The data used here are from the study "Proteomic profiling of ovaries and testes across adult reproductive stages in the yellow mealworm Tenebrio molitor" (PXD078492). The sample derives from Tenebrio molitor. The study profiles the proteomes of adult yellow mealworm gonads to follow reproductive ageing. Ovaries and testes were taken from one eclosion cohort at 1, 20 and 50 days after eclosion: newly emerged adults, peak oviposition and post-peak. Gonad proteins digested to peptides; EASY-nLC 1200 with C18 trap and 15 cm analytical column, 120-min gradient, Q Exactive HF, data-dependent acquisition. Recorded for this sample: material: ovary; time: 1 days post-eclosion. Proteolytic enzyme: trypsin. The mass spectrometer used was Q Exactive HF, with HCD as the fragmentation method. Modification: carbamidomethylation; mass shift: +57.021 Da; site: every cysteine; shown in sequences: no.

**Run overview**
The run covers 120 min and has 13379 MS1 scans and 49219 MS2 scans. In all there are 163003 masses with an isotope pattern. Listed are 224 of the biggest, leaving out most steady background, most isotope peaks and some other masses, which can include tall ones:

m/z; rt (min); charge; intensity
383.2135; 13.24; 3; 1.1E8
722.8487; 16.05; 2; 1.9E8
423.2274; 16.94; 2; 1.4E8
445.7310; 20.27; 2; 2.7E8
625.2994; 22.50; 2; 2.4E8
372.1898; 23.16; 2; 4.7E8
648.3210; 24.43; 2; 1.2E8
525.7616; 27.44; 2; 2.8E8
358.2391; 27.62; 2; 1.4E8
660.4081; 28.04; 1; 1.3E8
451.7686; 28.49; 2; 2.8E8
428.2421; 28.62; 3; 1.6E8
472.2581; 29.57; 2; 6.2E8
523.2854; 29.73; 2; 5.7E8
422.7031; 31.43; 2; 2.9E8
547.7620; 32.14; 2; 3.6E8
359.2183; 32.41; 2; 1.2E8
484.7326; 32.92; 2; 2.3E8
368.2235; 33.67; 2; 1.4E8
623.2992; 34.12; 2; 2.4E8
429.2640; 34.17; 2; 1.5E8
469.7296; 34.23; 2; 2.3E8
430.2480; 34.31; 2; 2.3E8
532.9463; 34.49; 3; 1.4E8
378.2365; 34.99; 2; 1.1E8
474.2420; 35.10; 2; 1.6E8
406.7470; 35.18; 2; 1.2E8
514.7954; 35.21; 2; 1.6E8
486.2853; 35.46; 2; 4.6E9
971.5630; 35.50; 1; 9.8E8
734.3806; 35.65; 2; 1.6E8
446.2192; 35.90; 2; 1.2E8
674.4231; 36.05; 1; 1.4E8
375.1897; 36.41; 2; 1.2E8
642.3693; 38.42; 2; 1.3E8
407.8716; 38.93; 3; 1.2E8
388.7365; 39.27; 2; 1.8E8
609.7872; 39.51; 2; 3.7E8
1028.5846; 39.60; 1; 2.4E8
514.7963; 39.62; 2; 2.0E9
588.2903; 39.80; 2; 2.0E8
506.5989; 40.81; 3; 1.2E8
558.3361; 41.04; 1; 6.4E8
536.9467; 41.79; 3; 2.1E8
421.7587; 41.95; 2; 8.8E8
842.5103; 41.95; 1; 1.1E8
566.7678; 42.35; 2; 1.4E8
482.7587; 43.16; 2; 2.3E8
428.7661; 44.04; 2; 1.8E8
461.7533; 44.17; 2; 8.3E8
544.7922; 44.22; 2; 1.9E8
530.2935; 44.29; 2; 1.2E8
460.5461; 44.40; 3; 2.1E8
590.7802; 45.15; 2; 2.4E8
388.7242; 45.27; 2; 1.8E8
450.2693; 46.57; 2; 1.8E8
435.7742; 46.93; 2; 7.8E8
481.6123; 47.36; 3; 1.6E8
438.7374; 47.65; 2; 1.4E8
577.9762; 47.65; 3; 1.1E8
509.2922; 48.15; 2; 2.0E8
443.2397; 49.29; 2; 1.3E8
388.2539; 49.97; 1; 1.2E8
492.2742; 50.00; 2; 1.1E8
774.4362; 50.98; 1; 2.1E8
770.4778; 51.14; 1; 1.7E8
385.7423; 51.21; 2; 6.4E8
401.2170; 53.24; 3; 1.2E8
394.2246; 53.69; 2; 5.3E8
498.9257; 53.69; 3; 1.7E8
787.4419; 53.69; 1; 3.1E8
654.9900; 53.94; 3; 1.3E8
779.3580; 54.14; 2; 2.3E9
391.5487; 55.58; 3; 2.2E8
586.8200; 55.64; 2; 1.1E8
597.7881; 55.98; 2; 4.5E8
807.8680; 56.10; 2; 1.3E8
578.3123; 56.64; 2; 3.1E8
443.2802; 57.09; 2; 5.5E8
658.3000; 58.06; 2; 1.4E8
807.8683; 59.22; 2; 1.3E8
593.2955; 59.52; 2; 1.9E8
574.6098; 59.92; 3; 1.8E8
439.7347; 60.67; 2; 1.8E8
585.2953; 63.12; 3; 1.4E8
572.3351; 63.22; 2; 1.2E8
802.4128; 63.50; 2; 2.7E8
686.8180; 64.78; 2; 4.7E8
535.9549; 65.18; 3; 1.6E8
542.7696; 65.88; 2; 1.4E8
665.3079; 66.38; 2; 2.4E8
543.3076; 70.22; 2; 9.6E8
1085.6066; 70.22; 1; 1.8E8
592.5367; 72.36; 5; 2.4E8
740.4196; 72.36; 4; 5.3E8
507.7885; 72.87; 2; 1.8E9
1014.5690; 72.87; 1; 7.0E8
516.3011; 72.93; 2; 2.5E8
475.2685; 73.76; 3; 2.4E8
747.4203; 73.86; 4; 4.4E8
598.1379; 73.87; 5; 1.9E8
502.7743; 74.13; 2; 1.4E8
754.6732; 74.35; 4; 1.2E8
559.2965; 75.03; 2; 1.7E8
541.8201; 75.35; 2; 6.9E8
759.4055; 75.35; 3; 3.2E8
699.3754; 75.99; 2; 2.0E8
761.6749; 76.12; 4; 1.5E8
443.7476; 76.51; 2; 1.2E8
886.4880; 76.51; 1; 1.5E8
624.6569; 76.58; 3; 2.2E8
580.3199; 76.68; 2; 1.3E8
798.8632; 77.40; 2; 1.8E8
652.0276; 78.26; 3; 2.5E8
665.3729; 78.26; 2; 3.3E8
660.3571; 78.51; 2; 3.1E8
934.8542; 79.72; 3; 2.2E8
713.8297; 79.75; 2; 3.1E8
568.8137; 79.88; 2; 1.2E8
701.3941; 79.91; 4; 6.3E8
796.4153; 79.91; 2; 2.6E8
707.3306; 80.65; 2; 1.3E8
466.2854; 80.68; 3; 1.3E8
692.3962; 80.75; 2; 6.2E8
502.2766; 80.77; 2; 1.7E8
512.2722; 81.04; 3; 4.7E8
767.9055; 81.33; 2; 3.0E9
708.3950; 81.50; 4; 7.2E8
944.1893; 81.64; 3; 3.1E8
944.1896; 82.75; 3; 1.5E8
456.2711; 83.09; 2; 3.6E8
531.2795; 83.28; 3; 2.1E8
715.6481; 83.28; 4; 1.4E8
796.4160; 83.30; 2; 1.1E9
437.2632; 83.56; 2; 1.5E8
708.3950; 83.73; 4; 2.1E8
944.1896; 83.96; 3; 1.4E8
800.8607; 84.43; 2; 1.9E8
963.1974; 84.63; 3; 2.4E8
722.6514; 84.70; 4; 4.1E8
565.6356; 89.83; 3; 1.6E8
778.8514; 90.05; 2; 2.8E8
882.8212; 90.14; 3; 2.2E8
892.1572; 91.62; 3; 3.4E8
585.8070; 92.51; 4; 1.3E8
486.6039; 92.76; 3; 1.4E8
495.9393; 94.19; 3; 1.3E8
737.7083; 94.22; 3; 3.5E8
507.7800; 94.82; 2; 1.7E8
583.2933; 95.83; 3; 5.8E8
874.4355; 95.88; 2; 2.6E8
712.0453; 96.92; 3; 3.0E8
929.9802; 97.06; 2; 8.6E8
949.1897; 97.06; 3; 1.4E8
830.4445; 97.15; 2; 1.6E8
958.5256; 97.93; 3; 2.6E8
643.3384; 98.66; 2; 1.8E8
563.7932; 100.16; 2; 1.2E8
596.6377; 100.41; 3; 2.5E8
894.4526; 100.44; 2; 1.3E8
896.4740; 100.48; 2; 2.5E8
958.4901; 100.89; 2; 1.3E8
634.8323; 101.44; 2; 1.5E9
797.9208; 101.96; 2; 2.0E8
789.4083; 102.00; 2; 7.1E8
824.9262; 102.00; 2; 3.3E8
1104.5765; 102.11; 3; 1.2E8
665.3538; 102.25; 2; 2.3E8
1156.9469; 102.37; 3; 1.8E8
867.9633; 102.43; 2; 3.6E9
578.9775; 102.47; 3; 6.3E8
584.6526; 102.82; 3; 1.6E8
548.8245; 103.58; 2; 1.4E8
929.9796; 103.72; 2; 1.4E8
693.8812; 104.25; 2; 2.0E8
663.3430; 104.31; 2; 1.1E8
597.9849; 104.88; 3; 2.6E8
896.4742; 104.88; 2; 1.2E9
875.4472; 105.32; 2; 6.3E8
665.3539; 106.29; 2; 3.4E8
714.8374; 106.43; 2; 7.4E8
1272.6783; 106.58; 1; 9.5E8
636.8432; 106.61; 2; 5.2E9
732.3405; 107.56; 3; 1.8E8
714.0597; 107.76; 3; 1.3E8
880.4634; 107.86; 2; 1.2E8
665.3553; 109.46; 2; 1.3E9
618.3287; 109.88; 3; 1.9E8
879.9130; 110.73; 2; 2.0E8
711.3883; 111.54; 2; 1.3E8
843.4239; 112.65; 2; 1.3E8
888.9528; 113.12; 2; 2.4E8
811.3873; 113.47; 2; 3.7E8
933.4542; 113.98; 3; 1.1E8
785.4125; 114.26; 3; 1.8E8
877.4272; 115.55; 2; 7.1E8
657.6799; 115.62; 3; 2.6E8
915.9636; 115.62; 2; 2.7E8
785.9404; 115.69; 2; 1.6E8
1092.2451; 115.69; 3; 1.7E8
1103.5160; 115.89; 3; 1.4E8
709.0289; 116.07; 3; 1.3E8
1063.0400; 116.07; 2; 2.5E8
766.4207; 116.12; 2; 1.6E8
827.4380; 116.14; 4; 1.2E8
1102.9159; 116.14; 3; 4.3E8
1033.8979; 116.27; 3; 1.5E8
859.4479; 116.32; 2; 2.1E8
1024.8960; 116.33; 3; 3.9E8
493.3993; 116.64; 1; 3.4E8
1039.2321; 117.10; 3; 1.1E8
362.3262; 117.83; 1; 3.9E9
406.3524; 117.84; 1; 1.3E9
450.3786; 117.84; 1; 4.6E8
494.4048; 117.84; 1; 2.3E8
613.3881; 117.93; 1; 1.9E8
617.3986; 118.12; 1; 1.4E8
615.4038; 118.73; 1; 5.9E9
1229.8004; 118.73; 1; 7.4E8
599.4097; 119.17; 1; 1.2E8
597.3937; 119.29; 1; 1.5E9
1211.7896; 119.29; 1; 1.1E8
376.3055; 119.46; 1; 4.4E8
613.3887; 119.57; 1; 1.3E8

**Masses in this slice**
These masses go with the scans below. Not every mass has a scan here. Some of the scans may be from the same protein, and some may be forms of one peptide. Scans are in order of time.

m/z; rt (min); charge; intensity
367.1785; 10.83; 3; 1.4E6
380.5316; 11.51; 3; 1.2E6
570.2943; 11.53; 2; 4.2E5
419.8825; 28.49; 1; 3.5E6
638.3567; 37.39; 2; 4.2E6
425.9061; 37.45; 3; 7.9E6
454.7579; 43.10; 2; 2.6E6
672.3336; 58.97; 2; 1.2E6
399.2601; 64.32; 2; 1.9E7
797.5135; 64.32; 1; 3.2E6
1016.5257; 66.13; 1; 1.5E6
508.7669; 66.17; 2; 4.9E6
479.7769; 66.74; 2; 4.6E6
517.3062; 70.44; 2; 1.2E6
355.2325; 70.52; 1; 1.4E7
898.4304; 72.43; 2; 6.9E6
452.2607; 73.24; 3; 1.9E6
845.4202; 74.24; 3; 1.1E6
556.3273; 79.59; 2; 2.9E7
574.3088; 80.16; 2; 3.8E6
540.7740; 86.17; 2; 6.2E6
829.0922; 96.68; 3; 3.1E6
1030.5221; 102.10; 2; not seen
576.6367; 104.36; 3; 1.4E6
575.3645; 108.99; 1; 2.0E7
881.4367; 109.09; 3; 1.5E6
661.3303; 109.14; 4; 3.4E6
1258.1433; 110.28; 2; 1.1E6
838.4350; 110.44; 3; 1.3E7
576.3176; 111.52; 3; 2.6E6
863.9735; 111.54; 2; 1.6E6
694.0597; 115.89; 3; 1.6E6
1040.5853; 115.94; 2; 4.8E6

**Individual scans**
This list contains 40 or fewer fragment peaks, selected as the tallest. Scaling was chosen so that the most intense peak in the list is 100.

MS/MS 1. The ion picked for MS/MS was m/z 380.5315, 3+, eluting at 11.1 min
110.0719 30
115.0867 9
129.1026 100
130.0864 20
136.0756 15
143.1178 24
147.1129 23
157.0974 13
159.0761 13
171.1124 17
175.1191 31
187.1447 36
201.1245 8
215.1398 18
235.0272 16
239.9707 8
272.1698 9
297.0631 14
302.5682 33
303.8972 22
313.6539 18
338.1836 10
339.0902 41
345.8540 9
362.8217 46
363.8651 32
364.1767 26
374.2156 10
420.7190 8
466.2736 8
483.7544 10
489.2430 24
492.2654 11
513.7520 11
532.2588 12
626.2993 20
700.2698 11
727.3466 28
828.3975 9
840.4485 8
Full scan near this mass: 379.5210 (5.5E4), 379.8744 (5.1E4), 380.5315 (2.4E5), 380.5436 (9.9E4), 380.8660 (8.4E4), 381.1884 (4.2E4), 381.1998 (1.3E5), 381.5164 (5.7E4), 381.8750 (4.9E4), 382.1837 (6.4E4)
Plausible peptides: {"LGEITHDQAR": "99%"}
Peak assignments: y1 (175.1191); y3 (374.2156); y4 (489.2430); y5 (626.2993); y5 2+ (313.6539); y6 (727.3466); y6 2+ (364.1767); y7 2+ (420.7190); y9 2+ (513.7520); b2 (171.1124); a2 (143.1178); imm(H) (110.0719)

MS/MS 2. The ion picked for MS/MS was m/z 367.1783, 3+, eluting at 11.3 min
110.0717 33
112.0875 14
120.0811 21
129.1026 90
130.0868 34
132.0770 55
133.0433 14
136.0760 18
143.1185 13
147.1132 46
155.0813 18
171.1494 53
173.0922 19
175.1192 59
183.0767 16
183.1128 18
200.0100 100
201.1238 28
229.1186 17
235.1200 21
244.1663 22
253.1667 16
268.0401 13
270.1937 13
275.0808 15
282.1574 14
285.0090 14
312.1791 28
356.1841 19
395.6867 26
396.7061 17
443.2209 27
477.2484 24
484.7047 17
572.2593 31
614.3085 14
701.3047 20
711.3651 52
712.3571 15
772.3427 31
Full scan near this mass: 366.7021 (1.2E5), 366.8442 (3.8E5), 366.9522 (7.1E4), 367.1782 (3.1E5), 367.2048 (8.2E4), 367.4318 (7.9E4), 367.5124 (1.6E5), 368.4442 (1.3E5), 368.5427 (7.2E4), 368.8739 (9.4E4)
Plausible peptides: {"VVEAEEMHR": "99%"}
Peak assignments: y1 (175.1192); y2 (312.1791); y3 (443.2209); y4 (572.2593); y5 (701.3047); y6 (772.3427); a2 (171.1494); imm(H) (110.0717); imm(R-NH3) (112.0875)

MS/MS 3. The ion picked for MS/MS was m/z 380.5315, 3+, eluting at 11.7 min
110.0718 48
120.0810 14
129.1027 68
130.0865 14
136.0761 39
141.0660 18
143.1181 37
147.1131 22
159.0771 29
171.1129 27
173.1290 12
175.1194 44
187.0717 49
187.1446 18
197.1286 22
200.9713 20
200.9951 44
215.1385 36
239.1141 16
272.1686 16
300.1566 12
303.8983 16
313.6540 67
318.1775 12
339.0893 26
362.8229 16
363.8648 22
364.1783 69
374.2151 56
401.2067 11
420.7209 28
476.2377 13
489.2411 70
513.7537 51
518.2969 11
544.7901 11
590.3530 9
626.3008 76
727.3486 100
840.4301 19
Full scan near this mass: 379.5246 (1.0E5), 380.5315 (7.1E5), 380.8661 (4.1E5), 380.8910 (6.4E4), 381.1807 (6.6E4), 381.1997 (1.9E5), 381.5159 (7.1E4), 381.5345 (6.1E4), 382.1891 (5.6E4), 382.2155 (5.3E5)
The same precursor as scan 1. Recurring here: scan 1's y3, y4, y5, y5 2+, y6, y6 2+, y7 2+ and y9 2+.
Plausible peptides: {"LGEITHDQAR": "99%"}
Peak assignments: y1 (175.1194); y3 (374.2151); y4 (489.2411); y5 (626.3008); y5 2+ (313.6540); y6 (727.3486); y6 2+ (364.1783); y7 (840.4301); y7 2+ (420.7209); y9 2+ (513.7537); b2 (171.1129); b3 (300.1566); y8-H2O 2+ (476.2377); a2 (143.1181); int. GE-CO (159.0771); int. GE (187.0717); int. IT-CO (187.1446); int. IT-H2O (197.1286); int. IT (215.1385); int. TH (239.1141); int. GEIT (401.2067); imm(H) (110.0718)

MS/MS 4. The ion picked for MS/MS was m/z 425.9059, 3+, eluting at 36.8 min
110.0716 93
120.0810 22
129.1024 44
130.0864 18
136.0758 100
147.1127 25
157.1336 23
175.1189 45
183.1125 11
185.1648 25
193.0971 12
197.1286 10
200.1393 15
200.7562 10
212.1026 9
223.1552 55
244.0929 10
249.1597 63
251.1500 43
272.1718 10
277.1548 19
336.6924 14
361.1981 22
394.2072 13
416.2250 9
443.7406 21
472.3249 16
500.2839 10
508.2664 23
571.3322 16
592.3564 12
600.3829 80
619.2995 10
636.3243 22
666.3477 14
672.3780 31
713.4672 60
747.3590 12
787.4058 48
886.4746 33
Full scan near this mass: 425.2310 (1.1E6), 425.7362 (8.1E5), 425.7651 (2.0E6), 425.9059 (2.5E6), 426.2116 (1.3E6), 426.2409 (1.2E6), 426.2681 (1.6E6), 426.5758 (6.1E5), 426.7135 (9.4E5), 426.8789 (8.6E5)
Plausible peptides: {"IYIVDTGKNPR": "99%"}
Peak assignments: y1 (175.1189); y2 (272.1718); y5 (571.3322); y6 (672.3780); y6 2+ (336.6924); y7 (787.4058); y7 2+ (394.2072); y8 (886.4746); y8 2+ (443.7406); y9 2+ (500.2839); b2 (277.1548); a2 (249.1597); imm(Y) (136.0758)

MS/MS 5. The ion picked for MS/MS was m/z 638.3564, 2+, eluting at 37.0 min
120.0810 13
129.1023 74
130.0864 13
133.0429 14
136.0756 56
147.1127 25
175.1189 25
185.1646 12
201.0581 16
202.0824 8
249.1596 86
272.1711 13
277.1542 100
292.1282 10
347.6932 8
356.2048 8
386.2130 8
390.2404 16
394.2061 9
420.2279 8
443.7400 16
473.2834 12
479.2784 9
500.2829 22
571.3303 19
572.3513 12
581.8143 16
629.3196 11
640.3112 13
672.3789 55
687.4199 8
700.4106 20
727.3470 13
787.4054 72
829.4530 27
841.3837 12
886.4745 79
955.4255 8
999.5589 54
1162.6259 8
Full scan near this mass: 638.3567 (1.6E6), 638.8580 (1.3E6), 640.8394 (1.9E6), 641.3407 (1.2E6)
Same neutral mass as scan 4, at another charge and at about the same time. Recurring here: scan 4's y2, y5, y6, y7, y7 2+, y8, y8 2+ and y9 2+.
Plausible peptides: {"IYIVDTGKNPR": "99%"}
Peak assignments: y1 (175.1189); y2 (272.1711); y3 (386.2130); y5 (571.3303); y6 (672.3789); y7 (787.4054); y7 2+ (394.2061); y8 (886.4745); y8 2+ (443.7400); y9 (999.5589); y9 2+ (500.2829); y10 (1162.6259); y10 2+ (581.8143); b2 (277.1542); b3 (390.2404); a2 (249.1596); imm(Y) (136.0756)

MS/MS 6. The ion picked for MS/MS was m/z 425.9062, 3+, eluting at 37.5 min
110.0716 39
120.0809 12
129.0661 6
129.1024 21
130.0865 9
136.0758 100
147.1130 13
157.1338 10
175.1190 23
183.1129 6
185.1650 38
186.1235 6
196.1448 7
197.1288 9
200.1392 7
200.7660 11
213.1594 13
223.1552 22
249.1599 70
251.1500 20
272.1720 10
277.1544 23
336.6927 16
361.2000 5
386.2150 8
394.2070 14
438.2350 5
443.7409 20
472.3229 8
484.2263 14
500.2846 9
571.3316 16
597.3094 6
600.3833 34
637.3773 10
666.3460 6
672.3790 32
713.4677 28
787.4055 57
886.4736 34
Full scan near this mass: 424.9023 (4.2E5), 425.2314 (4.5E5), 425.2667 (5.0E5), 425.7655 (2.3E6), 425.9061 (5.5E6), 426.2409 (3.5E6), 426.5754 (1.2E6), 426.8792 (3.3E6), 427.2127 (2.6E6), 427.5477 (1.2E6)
Same precursor as scan 4. The peaks in common include scan 4's y5, y6, y6 2+, y7, y7 2+, y8, y8 2+ and y9 2+.
Plausible peptides: {"IYIVDTGKNPR": "99%"}
Peak assignments: y1 (175.1190); y2 (272.1720); y3 (386.2150); y5 (571.3316); y6 (672.3790); y6 2+ (336.6927); y7 (787.4055); y7 2+ (394.2070); y8 (886.4736); y8 2+ (443.7409); y9 2+ (500.2846); b2 (277.1544); a2 (249.1599); int. IV-CO (185.1650); int. GK (186.1235); int. IV (213.1594); imm(Y) (136.0758)

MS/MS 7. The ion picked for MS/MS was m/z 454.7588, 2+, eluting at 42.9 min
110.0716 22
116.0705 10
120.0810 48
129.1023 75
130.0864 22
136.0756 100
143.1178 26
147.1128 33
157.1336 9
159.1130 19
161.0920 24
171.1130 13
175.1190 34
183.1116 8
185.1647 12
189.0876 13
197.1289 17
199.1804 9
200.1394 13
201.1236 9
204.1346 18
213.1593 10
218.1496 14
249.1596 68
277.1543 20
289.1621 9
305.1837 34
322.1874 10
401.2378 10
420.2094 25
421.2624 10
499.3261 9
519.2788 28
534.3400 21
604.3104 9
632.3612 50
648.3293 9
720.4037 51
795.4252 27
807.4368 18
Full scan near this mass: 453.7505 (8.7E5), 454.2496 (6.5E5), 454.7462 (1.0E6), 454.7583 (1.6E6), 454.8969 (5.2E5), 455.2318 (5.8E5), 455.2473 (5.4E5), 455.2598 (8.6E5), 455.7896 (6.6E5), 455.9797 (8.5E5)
Against scan 4, this peptide measures about 367.19 Da lighter. Recurring here: that scan's b2. Moved by the same mass: that scan's y5 to 204.1346 (y2 here), y6 to 305.1837 (y3 here), y7 to 420.2094 (y4 here), y8 to 519.2788 (y5 here).
Plausible peptides: {"IYIVDTGK": "99%"}
Peak assignments: y1 (147.1128); y2 (204.1346); y3 (305.1837); y4 (420.2094); y5 (519.2788); y6 (632.3612); y7 (795.4252); b2 (277.1543); y1-H2O (129.1023); y1-NH3 (130.0864); a2 (249.1596); int. IV-CO (185.1647); int. IV (213.1593); imm(Y) (136.0756)

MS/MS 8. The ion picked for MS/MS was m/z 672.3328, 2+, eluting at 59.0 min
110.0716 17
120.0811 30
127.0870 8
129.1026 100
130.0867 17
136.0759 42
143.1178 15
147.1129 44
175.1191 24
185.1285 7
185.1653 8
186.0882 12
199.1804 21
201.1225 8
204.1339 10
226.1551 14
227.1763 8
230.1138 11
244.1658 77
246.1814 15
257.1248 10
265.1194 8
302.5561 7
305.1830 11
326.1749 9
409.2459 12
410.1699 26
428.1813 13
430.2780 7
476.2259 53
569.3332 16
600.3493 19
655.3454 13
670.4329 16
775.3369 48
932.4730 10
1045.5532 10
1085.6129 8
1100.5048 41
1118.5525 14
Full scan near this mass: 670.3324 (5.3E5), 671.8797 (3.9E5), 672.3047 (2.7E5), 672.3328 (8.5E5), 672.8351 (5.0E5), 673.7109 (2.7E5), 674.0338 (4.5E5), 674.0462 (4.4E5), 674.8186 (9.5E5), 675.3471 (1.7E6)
Plausible peptides: {"RGFDPSDPLDPK": "85%", "anything else": "15%"}
Peak assignments: y1 (147.1129); y2 (244.1658); y5 (569.3332); b4 (476.2259); b7 (775.3369); b10 (1100.5048); y1-H2O (129.1026); y1-NH3 (130.0867); y2-H2O (226.1551); b8-NH3 2+ (428.1813); imm(F) (120.0811)

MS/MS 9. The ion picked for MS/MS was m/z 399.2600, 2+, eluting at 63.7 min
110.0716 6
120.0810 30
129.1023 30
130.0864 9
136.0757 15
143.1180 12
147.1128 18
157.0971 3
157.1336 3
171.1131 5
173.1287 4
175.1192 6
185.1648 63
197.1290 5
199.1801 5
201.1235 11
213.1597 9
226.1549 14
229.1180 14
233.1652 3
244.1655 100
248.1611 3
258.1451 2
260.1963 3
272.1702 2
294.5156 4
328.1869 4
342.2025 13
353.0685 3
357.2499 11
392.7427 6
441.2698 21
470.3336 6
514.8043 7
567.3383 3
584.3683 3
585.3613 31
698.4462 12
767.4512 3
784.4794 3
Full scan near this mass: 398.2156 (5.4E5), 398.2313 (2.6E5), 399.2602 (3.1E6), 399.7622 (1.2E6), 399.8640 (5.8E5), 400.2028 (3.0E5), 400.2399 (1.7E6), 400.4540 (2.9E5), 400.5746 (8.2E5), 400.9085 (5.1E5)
Plausible peptides: {"VIDILPK": "95%"}
Peak assignments: y1 (147.1128); y2 (244.1655); y3 (357.2499); y4 (470.3336); y5 (585.3613); y6 (698.4462); b2 (213.1597); b3 (328.1869); b4 (441.2698); y1-H2O (129.1023); y1-NH3 (130.0864); y2-H2O (226.1549); a2 (185.1648); int. ID-CO (201.1235); int. ID (229.1180); int. IDI (342.2025)

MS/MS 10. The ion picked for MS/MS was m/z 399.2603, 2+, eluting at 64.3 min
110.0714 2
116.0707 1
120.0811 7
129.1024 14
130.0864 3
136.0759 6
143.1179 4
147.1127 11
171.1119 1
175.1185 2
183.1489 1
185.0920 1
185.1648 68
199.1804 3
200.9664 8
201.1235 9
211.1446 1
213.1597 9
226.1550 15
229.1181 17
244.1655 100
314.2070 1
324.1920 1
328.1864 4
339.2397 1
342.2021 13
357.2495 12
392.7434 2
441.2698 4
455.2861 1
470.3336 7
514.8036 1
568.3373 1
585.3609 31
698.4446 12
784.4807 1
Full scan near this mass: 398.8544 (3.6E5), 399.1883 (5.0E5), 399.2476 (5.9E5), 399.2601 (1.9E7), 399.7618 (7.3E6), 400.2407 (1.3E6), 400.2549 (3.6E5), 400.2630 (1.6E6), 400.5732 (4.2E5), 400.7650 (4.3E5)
The same precursor as scan 9. The peaks in common include scan 9's b3, b4, y1, y2, y3, y4, y5 and y6.
Plausible peptides: {"VIDILPK": "98%"}
Peak assignments: y1 (147.1127); y2 (244.1655); y3 (357.2495); y4 (470.3336); y5 (585.3609); y6 (698.4446); b2 (213.1597); b3 (328.1864); b4 (441.2698); y1-H2O (129.1024); y1-NH3 (130.0864); y2-H2O (226.1550); y3-H2O (339.2397); y5-NH3 (568.3373); a2 (185.1648); int. LP-CO (183.1489); int. ID-CO (201.1235); int. LP (211.1446); int. ID (229.1181); int. IDI (342.2021); int. IDIL (455.2861)

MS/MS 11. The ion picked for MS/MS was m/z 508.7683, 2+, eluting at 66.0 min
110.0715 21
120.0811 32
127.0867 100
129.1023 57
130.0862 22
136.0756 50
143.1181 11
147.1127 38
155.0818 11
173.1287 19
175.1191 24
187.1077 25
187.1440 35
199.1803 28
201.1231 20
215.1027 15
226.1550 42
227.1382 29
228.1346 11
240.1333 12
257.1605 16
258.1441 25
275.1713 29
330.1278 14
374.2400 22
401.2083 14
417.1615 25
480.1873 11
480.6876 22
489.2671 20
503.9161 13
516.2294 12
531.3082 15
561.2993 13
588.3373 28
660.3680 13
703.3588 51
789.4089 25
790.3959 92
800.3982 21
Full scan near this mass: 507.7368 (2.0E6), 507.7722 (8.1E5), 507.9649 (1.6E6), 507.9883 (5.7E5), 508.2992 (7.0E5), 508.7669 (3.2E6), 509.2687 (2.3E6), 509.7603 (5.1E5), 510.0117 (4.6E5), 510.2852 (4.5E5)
Plausible peptides: {"[Acetyl]-ALSDVDVQK": "99%"}
Peak assignments: y1 (147.1127); y2 (275.1713); y3 (374.2400); y4 (489.2671); y5 (588.3373); y6 (703.3588); y7 (790.3959); b2 (227.1382); y1-H2O (129.1023); y1-NH3 (130.0862); y2-H2O (257.1605); y2-NH3 (258.1441); int. DVD (330.1278); int. SDVD (417.1615)

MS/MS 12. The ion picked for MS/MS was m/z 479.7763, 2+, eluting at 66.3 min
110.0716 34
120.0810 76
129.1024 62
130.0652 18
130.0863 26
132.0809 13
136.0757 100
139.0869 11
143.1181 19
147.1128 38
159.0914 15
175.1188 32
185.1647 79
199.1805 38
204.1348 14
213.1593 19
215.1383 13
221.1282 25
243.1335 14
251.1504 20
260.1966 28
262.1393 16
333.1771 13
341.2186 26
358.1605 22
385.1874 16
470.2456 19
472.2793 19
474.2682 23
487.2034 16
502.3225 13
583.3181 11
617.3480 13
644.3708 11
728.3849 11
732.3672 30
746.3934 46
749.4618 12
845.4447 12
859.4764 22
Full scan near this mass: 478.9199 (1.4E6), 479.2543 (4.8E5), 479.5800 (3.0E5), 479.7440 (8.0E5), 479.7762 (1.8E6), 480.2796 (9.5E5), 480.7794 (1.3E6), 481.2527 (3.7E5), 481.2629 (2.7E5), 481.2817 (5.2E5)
Plausible peptides: {"VLEDLELK": "99%"}
Peak assignments: y1 (147.1128); y2 (260.1966); y4 (502.3225); y5 (617.3480); y6 (746.3934); y7 (859.4764); b2 (213.1593); y1-H2O (129.1024); y1-NH3 (130.0863); y6-H2O (728.3849); a2 (185.1647); int. LED (358.1605); int. EDLE (487.2034)

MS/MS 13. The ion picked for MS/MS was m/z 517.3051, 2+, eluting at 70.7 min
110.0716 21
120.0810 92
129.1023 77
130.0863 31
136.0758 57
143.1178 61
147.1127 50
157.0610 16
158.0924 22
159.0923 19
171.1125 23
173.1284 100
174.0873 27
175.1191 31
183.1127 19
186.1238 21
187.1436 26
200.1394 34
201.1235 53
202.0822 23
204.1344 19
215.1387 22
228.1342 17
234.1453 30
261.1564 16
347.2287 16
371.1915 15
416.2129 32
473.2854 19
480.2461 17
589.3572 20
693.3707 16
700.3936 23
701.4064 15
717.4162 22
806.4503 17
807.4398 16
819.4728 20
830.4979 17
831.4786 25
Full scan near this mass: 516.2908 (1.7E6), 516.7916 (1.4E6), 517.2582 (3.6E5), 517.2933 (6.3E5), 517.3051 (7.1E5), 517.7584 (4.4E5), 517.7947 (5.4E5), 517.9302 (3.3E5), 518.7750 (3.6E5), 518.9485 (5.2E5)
Plausible peptides: {"LTGQLFLGGK": "90%"}
Peak assignments: y1 (147.1127); y2 (204.1344); y3 (261.1564); y8 (819.4728); b2 (215.1387); y1-H2O (129.1023); y1-NH3 (130.0863); y2-H2O (186.1238); a2 (187.1436); int. LGG (228.1342); imm(F) (120.0810)

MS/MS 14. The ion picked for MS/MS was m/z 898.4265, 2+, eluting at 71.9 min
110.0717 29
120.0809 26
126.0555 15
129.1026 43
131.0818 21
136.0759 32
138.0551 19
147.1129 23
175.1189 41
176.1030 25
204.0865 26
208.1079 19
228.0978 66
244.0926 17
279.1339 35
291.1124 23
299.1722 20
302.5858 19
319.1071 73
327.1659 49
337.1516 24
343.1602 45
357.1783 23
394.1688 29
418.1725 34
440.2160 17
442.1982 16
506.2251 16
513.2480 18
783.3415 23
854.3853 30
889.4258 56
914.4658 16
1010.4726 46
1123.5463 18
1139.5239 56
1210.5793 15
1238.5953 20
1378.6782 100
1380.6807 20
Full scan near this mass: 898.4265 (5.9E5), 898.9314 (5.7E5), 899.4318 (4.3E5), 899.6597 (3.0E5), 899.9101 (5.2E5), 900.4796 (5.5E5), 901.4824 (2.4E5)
Plausible peptides: {"QPQGFVGCGVNSNIYR": "60%", "anything else": "40%"}
Peak assignments: y1 (175.1189); y10 (1139.5239); y11 (1238.5953); b2-H2O (208.1079); b3-NH3 (337.1516); b4-NH3 (394.1688); prec-H2O 2+ (889.4258); imm(F) (120.0809); imm(Y) (136.0759)

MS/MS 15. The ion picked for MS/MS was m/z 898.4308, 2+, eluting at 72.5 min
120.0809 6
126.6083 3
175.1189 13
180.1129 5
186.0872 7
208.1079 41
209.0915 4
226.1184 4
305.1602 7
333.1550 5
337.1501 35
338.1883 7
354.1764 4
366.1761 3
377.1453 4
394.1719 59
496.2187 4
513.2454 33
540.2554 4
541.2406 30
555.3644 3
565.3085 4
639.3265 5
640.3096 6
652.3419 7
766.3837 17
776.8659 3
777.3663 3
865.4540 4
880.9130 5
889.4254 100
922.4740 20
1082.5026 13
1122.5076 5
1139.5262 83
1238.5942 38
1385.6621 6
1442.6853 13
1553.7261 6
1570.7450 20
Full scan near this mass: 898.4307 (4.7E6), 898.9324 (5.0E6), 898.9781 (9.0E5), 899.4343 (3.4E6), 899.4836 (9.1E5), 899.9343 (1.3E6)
Plausible peptides: {"QPQGFVGCGVNSNIYR": "99%"}
Peak assignments: y1 (175.1189); y4 (565.3085); y5 (652.3419); y6 (766.3837); y7 (865.4540); y8 (922.4740); y9 (1082.5026); y10 (1139.5262); y11 (1238.5942); y12 (1385.6621); y13 (1442.6853); y14 (1570.7450); b2 (226.1184); b3 (354.1764); y10-NH3 (1122.5076); y14-NH3 (1553.7261); y14-H2O 2+ (776.8659); y14-NH3 2+ (777.3663); b2-H2O (208.1079); b2-NH3 (209.0915); b3-NH3 (337.1501); b4-NH3 (394.1719); b5-H2O (540.2554); b5-NH3 (541.2406); b6-H2O (639.3265); b6-NH3 (640.3096); prec-H2O 2+ (889.4254); int. QG (186.0872); int. QGF (333.1550); imm(F) (120.0809)

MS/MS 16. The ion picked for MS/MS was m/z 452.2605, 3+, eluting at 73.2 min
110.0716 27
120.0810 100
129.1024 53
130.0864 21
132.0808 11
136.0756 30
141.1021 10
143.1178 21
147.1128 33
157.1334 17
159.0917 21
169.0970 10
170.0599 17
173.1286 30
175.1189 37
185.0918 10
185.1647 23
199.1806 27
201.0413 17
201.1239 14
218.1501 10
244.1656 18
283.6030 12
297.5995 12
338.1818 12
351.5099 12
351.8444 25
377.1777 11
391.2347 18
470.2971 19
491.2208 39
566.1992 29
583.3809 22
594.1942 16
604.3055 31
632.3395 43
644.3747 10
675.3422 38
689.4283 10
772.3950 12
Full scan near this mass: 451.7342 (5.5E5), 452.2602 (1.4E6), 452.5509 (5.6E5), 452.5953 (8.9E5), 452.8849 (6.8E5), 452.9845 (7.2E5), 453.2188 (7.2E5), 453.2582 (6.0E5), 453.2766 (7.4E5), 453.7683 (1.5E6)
Plausible peptides: {"DKLILPALNSDR": "99%"}
Peak assignments: y1 (175.1189); y3 (377.1777); y4 (491.2208); y5 (604.3055); y6 (675.3422); y7 (772.3950); b4 (470.2971); b5 (583.3809)

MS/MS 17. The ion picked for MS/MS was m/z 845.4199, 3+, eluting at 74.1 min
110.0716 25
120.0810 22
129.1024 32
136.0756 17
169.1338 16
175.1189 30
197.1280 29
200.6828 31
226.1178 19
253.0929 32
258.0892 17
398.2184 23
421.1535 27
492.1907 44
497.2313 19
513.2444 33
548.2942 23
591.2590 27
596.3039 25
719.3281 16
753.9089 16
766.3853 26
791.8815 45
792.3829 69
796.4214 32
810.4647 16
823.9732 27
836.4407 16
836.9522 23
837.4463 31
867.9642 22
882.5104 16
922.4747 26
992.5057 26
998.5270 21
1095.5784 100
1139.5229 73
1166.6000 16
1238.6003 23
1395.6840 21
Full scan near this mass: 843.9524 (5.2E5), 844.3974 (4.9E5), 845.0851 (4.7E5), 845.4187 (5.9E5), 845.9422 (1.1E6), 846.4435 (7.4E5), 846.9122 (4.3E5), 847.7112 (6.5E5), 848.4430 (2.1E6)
Plausible peptides: {"FLHDPKQPQGFVGCGVNSNIYR as its M+1 isotope": "90%"}
Peak assignments: y1 (175.1189); y6 (766.3853); y8 (922.4747); y10 (1139.5229); y11 (1238.6003); b3 (398.2184); b4 (513.2444); imm(H) (110.0716); imm(F) (120.0810); imm(Y) (136.0756)

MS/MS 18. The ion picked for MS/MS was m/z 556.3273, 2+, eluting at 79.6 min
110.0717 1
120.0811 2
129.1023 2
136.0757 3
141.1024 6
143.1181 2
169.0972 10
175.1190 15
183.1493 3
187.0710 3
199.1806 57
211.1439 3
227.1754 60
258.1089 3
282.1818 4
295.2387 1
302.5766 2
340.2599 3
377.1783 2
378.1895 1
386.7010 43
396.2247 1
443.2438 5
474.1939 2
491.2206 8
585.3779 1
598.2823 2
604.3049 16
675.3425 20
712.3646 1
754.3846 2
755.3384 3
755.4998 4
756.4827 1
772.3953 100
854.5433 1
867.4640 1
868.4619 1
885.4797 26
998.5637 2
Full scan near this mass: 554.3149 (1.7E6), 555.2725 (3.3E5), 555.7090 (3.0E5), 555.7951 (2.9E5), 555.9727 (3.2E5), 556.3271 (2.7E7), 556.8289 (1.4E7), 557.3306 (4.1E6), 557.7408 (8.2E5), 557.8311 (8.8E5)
Against scan 16, this peptide measures about 243.12 Da lighter. Recurring here: scan 16's y1, y3, y4, y5, y6 and y7. Shifted by that mass: that scan's b4 to 227.1754 (b2 here), b5 to 340.2599 (b3 here).
Plausible peptides: {"LILPALNSDR": "99%"}
Peak assignments: y1 (175.1190); y3 (377.1783); y4 (491.2206); y5 (604.3049); y6 (675.3425); y7 (772.3953); y7 2+ (386.7010); y8 (885.4797); y8 2+ (443.2438); y9 (998.5637); b2 (227.1754); b3 (340.2599); y4-NH3 (474.1939); y7-H2O (754.3846); y7-NH3 2+ (378.1895); y8-H2O (867.4640); a2 (199.1806); int. PA-CO (141.1024); int. PA (169.0972); int. LP-CO (183.1493); int. LP (211.1439); int. LPA (282.1818); int. PALN (396.2247); int. PALNSD (598.2823); y8-H2O M+1 (868.4619)

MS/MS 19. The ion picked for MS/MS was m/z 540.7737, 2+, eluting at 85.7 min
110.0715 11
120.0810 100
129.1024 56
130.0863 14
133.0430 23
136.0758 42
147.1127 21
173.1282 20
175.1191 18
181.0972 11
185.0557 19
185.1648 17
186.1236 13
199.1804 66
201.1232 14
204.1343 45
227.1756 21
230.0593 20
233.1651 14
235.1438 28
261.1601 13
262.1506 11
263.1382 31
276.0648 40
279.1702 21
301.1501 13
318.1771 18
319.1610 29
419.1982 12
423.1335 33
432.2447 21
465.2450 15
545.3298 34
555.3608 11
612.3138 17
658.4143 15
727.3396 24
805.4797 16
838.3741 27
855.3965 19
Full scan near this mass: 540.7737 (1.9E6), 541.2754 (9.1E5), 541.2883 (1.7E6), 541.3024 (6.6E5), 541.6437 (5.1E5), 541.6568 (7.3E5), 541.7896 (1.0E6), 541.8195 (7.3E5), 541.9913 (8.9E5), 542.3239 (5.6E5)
Plausible peptides: {"CDFILLDGK": "99%"}
Peak assignments: y1 (147.1127); y2 (204.1343); y3 (319.1610); y4 (432.2447); y5 (545.3298); y6 (658.4143); y7 (805.4797); b2 (276.0648); b3 (423.1335); y1-H2O (129.1024); y1-NH3 (130.0863); y2-H2O (186.1236); y3-H2O (301.1501); a1 (133.0430); int. FI-CO (233.1651); int. FI (261.1601); imm(F) (120.0810)
Looks chimeric with: LLQDFFNGK (2+), giving b2 (227.1756); y3 (318.1771); y4 (465.2450); y5 (612.3138); y6 (727.3396); y7 (855.3965)

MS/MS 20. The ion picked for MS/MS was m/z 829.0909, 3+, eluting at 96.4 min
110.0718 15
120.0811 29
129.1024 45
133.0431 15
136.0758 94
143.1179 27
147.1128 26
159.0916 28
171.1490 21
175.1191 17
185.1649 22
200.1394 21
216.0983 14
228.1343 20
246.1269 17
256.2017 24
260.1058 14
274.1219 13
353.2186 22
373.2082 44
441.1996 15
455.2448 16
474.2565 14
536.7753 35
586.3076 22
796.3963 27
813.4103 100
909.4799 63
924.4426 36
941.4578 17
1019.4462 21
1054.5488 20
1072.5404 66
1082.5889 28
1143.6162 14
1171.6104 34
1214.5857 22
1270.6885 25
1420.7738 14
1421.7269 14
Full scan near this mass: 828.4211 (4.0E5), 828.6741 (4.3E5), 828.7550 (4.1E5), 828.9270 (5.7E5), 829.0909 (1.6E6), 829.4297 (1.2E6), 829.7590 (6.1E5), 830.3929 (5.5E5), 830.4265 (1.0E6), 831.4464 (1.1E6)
Plausible peptides: {"NGPREELLYVVCIQPNQTPEK as its M+1 isotope": "99%"}
Peak assignments: y1 (147.1128); y3 (373.2082); y4 (474.2565); y7 (813.4103); y9 (1054.5488); y10 (1214.5857); b7 (796.3963); b8 (909.4799); b8 2+ (455.2448); b9 (1072.5404); b9 2+ (536.7753); b10 (1171.6104); b10 2+ (586.3076); b11 (1270.6885); y1-H2O (129.1024); y8-NH3 (924.4426); a10 (1143.6162); int. CI-CO (246.1269); int. VC (260.1058); int. CI (274.1219); imm(C(cam)) (133.0431); imm(Y) (136.0758)

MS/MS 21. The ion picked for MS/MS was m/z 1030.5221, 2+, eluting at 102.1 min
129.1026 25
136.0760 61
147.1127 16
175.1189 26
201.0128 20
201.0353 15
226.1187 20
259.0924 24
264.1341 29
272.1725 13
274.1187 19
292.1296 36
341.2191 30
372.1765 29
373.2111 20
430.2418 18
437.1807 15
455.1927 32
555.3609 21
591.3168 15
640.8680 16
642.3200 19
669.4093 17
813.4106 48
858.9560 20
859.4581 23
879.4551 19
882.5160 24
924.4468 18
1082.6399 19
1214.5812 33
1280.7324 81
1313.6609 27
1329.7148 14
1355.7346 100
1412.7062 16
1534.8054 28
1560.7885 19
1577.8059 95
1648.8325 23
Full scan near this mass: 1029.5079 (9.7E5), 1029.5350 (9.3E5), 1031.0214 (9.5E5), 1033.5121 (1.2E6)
Plausible peptides: {"EELLYVVCIQPNQTPEK": "99%"}
Peak assignments: y1 (147.1127); y3 (373.2111); y7 (813.4106); y10 (1214.5812); y11 (1313.6609); b2 (259.0924); b3 (372.1765); y1-H2O (129.1026); y8-NH3 (924.4468); imm(Y) (136.0760)

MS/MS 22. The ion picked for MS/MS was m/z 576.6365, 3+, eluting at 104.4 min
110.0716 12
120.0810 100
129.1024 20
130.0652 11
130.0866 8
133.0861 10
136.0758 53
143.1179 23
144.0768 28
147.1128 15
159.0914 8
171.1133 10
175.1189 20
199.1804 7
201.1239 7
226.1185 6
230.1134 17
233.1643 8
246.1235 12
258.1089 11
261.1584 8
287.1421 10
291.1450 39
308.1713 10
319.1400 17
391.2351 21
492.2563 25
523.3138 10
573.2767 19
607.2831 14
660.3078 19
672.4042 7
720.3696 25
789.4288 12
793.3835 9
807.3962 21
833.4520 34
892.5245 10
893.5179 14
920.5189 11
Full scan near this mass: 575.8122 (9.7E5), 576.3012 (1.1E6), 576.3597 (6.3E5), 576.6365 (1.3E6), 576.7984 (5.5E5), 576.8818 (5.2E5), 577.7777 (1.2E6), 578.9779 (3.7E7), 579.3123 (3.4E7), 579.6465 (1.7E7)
Plausible peptides: {"RLYISSSLFSPWDR as its M+1 isotope": "80%", "anything else": "20%"}
Peak assignments: y1 (175.1189); y4 (573.2767); y4 2+ (287.1421); y5 (660.3078); b8 (920.5189); b7-H2O (789.4288); a8 (892.5245); imm(F) (120.0810); imm(Y) (136.0758); imm(W) (159.0914)

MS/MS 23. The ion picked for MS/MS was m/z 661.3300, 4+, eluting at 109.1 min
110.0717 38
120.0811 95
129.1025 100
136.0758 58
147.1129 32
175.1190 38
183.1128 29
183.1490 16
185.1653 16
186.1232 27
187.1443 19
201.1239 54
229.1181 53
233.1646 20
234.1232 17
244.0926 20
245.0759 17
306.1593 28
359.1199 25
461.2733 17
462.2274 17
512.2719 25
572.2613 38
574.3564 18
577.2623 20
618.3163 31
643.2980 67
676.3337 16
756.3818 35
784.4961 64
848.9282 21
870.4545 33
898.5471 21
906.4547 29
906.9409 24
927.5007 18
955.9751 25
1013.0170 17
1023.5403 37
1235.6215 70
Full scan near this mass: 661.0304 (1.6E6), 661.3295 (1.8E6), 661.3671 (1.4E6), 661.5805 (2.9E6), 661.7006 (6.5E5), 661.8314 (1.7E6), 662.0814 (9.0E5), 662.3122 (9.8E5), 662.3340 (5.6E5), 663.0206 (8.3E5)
Plausible peptides: {"LDENFLVDFGKEPDGPLLAHEMR": "99%"}
Peak assignments: y1 (175.1190); y2 (306.1593); y4 (572.2613); y5 (643.2980); y6 (756.3818); y9 (1023.5403); y9 2+ (512.2719); y11 (1235.6215); y11 2+ (618.3163); y15 2+ (848.9282); y17 2+ (955.9751); b2 (229.1181); a2 (201.1239); int. GK (186.1232); int. EN (244.0926); int. DE (245.0759); int. DEN (359.1199); imm(H) (110.0717); imm(F) (120.0811)

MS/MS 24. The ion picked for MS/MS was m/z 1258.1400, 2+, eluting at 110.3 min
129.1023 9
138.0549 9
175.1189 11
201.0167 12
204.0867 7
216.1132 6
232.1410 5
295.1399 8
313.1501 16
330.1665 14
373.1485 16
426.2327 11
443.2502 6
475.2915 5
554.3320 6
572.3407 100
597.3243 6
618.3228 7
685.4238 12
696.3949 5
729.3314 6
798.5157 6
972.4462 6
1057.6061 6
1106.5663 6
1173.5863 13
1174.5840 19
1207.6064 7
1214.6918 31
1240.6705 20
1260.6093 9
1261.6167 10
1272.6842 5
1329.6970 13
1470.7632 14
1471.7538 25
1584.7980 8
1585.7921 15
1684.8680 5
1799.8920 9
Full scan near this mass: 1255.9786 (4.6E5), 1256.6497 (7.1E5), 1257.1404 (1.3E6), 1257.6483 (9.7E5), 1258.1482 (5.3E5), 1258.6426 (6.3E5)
Plausible peptides: {"TDLLATVDVN[Deamidated]PLSPTYCQVIHR as its M+2 isotope": "85%", "TDLLATVDVNPLSPTYCQ[Deamidated]VIHR as its M+2 isotope": "5%"}
Peak assignments under the best match: y1 (175.1189); y9 (1173.5863); y10 (1260.6093); y12 (1470.7632); y13 (1585.7921); y14 (1684.8680); y15 (1799.8920); b3 (330.1665); b4 (443.2502); b6-H2O (597.3243); b7-H2O (696.3949); y9 M+1 (1174.5840); y10 M+1 (1261.6167); y12 M+1 (1471.7538)

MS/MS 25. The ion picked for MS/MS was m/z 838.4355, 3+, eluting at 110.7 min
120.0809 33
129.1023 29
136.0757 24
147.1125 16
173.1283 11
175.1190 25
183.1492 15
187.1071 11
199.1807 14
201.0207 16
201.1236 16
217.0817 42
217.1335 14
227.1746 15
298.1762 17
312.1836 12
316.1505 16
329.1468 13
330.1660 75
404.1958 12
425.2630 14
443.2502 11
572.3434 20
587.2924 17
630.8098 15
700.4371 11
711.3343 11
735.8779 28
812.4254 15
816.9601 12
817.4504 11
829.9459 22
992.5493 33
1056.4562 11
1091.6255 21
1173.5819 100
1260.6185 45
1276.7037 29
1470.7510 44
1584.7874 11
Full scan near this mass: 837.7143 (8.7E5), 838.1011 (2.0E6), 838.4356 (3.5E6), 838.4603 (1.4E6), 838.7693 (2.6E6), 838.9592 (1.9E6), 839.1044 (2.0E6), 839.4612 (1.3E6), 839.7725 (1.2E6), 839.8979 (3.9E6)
Plausible peptides: {"TDLLATVDVNPLSPTYCQVIHR as its M+1 isotope": "99%"}
Peak assignments: y1 (175.1190); y3 (425.2630); y6 (812.4254); y9 (1173.5819); y9 2+ (587.2924); y10 (1260.6185); y10 2+ (630.8098); y12 (1470.7510); y12 2+ (735.8779); y13 (1584.7874); b2 (217.0817); b3 (330.1660); b4 (443.2502); int. TV-CO (173.1283); int. LL-CO (199.1807); int. TV (201.1236); int. LL (227.1746); int. PLS (298.1762); int. TVD (316.1505); int. DVN (329.1468); imm(Y) (136.0757)

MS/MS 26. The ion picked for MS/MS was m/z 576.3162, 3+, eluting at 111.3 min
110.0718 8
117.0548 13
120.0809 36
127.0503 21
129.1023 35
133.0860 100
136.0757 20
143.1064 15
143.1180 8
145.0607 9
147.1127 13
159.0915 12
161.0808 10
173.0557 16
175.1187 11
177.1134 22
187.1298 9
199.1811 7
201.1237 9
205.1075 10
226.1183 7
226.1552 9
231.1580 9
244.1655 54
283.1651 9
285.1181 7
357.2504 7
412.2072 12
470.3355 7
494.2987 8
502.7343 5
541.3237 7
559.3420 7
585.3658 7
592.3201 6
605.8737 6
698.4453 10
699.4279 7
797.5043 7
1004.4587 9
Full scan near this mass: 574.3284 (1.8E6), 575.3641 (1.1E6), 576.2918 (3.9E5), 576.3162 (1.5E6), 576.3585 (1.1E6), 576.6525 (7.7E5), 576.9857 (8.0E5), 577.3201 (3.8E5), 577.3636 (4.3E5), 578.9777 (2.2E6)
Relative to scan 10, this peptide measures about 929.42 Da heavier. Recurring here: scan 10's y1, y2, y3, y4, y5 and y6.
Plausible peptides: {"GDGTWAVDKVIDILPK": "99%"}
Peak assignments: y1 (147.1127); y2 (244.1655); y3 (357.2504); y4 (470.3355); y5 (585.3658); y6 (698.4453); y11 2+ (605.8737); b2 (173.0557); y1-H2O (129.1023); y2-H2O (226.1552); a2 (145.0607); imm(W) (159.0915)

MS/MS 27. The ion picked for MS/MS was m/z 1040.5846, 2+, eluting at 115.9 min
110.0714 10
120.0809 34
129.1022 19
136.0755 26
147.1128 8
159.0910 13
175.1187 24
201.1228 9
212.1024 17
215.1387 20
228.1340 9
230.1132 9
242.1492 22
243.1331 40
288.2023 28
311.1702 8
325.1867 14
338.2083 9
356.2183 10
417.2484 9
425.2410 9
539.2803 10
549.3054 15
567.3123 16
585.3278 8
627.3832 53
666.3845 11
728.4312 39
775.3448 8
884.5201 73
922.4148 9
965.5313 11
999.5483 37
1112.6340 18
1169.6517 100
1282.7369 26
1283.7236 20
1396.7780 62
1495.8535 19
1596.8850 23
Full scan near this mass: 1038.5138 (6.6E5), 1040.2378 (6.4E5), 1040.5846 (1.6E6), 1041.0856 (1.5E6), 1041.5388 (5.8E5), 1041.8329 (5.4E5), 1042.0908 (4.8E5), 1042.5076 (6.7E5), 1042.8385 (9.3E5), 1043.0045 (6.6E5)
Plausible peptides: {"ELIQTVNLGLDGVTPLEIR": "99%"}
Peak assignments: y1 (175.1187); y2 (288.2023); y3 (417.2484); y5 (627.3832); y6 (728.4312); y8 (884.5201); y9 (999.5483); y10 (1112.6340); y11 (1169.6517); y12 (1282.7369); y13 (1396.7780); y14 (1495.8535); y15 (1596.8850); b2 (243.1331); b3 (356.2183); b5 (585.3278); b3-H2O (338.2083); b5-H2O (567.3123); b6-H2O (666.3845); a2 (215.1387); int. TV (201.1228); int. QT-H2O (212.1024); int. NL (228.1340); int. QT (230.1132); int. IQ (242.1492)

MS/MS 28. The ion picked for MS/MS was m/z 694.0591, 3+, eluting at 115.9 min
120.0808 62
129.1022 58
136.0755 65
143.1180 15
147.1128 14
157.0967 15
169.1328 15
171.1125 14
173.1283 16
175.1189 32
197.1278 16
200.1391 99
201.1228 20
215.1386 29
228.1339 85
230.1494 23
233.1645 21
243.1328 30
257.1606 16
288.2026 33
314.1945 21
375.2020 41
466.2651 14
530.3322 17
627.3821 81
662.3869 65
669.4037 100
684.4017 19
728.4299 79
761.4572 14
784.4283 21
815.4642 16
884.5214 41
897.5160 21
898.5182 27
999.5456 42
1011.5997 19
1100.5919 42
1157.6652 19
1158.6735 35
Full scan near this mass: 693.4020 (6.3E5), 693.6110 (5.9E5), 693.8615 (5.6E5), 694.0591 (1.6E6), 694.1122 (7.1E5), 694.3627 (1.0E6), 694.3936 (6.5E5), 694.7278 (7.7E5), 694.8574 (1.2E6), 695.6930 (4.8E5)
Same neutral mass as scan 27, in a different charge state and at about the same time. The peaks in common include scan 27's b2, y1, y2, y5, y6, y8 and y9.
Plausible peptides: {"ELIQTVNLGLDGVTPLEIR": "99%"}
Peak assignments: y1 (175.1189); y2 (288.2026); y4 (530.3322); y5 (627.3821); y5 2+ (314.1945); y6 (728.4299); y8 (884.5214); y9 (999.5456); b2 (243.1328); b4-H2O (466.2651); a2 (215.1386)

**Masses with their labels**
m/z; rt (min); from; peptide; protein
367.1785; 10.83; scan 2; VVEAEEMHR; Uncharacterized protein (A0A8J6L5V1)
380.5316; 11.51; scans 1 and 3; LGEITHDQAR; Uncharacterized protein (A0A8J6L5V1)
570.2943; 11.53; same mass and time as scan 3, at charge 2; LGEITHDQAR; Uncharacterized protein (A0A8J6L5V1)
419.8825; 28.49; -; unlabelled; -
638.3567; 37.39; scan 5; IYIVDTGKNPR; Uncharacterized protein (A0A8J6L5V1)
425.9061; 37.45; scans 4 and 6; IYIVDTGKNPR; Uncharacterized protein (A0A8J6L5V1)
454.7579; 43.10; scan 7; IYIVDTGK; Uncharacterized protein (A0A8J6L5V1)
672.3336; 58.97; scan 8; RGFDPSDPLDPK; Uncharacterized protein (A0A8J6L5V1)
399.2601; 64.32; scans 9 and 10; VIDILPK; Uncharacterized protein (A0A8J6L5V1)
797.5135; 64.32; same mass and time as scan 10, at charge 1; VIDILPK; Uncharacterized protein (A0A8J6L5V1)
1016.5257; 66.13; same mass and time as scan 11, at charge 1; [Acetyl]-ALSDVDVQK; Uncharacterized protein (A0A8J6L5V1)
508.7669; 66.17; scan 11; [Acetyl]-ALSDVDVQK; Uncharacterized protein (A0A8J6L5V1)
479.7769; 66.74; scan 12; VLEDLELK; Uncharacterized protein (A0A8J6L5V1)
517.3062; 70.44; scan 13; LTGQLFLGGK; Uncharacterized protein (A0A8J6L5V1)
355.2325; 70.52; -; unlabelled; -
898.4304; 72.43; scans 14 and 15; QPQGFVGCGVNSNIYR; Uncharacterized protein (A0A8J6L5V1)
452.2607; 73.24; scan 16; DKLILPALNSDR; Uncharacterized protein (A0A8J6L5V1)
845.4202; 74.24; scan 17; FLHDPKQPQGFVGCGVNSNIYR as its M+1 isotope; Uncharacterized protein (A0A8J6L5V1)
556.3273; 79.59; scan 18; LILPALNSDR; Uncharacterized protein (A0A8J6L5V1)
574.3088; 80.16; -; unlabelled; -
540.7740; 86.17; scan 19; CDFILLDGK; Uncharacterized protein (A0A8J6L5V1)
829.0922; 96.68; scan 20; NGPREELLYVVCIQPNQTPEK as its M+1 isotope; Uncharacterized protein (A0A8J6L5V1)
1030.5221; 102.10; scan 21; EELLYVVCIQPNQTPEK; Uncharacterized protein (A0A8J6L5V1)
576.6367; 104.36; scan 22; RLYISSSLFSPWDR as its M+1 isotope (uncertain); Uncharacterized protein (A0A8J6L5V1), if the peptide is right
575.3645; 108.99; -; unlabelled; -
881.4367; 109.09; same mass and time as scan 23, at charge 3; LDENFLVDFGKEPDGPLLAHEMR; Uncharacterized protein (A0A8J6L5V1)
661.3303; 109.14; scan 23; LDENFLVDFGKEPDGPLLAHEMR; Uncharacterized protein (A0A8J6L5V1)
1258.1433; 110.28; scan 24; TDLLATVDVN[Deamidated]PLSPTYCQVIHR as its M+2 isotope; Uncharacterized protein (A0A8J6L5V1)
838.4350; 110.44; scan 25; TDLLATVDVNPLSPTYCQVIHR as its M+1 isotope; Uncharacterized protein (A0A8J6L5V1)
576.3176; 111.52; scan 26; GDGTWAVDKVIDILPK; Uncharacterized protein (A0A8J6L5V1)
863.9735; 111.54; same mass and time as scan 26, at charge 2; GDGTWAVDKVIDILPK; Uncharacterized protein (A0A8J6L5V1)
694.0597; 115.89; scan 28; ELIQTVNLGLDGVTPLEIR; Uncharacterized protein (A0A8J6L5V1)
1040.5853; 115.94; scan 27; ELIQTVNLGLDGVTPLEIR; Uncharacterized protein (A0A8J6L5V1)

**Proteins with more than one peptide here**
- Scans 1, 2, 3, 4, 5, 6, 7, 8, 9, 10, 11, 12, 13, 15, 16, 17, 18, 19, 20, 21, 23, 24, 25, 26, 27 and 28: 20 peptides of Uncharacterized protein (GEV33_010743, A0A8J6L5V1). These scans cover residues 2-10, 102-111, 230-272, 306-328, 335-343, 374-382, 424-435, 450-490, 495-510, 559-568, 577-584 and 652-674 of its 709 residues. Scans 14 and 22 may belong here too.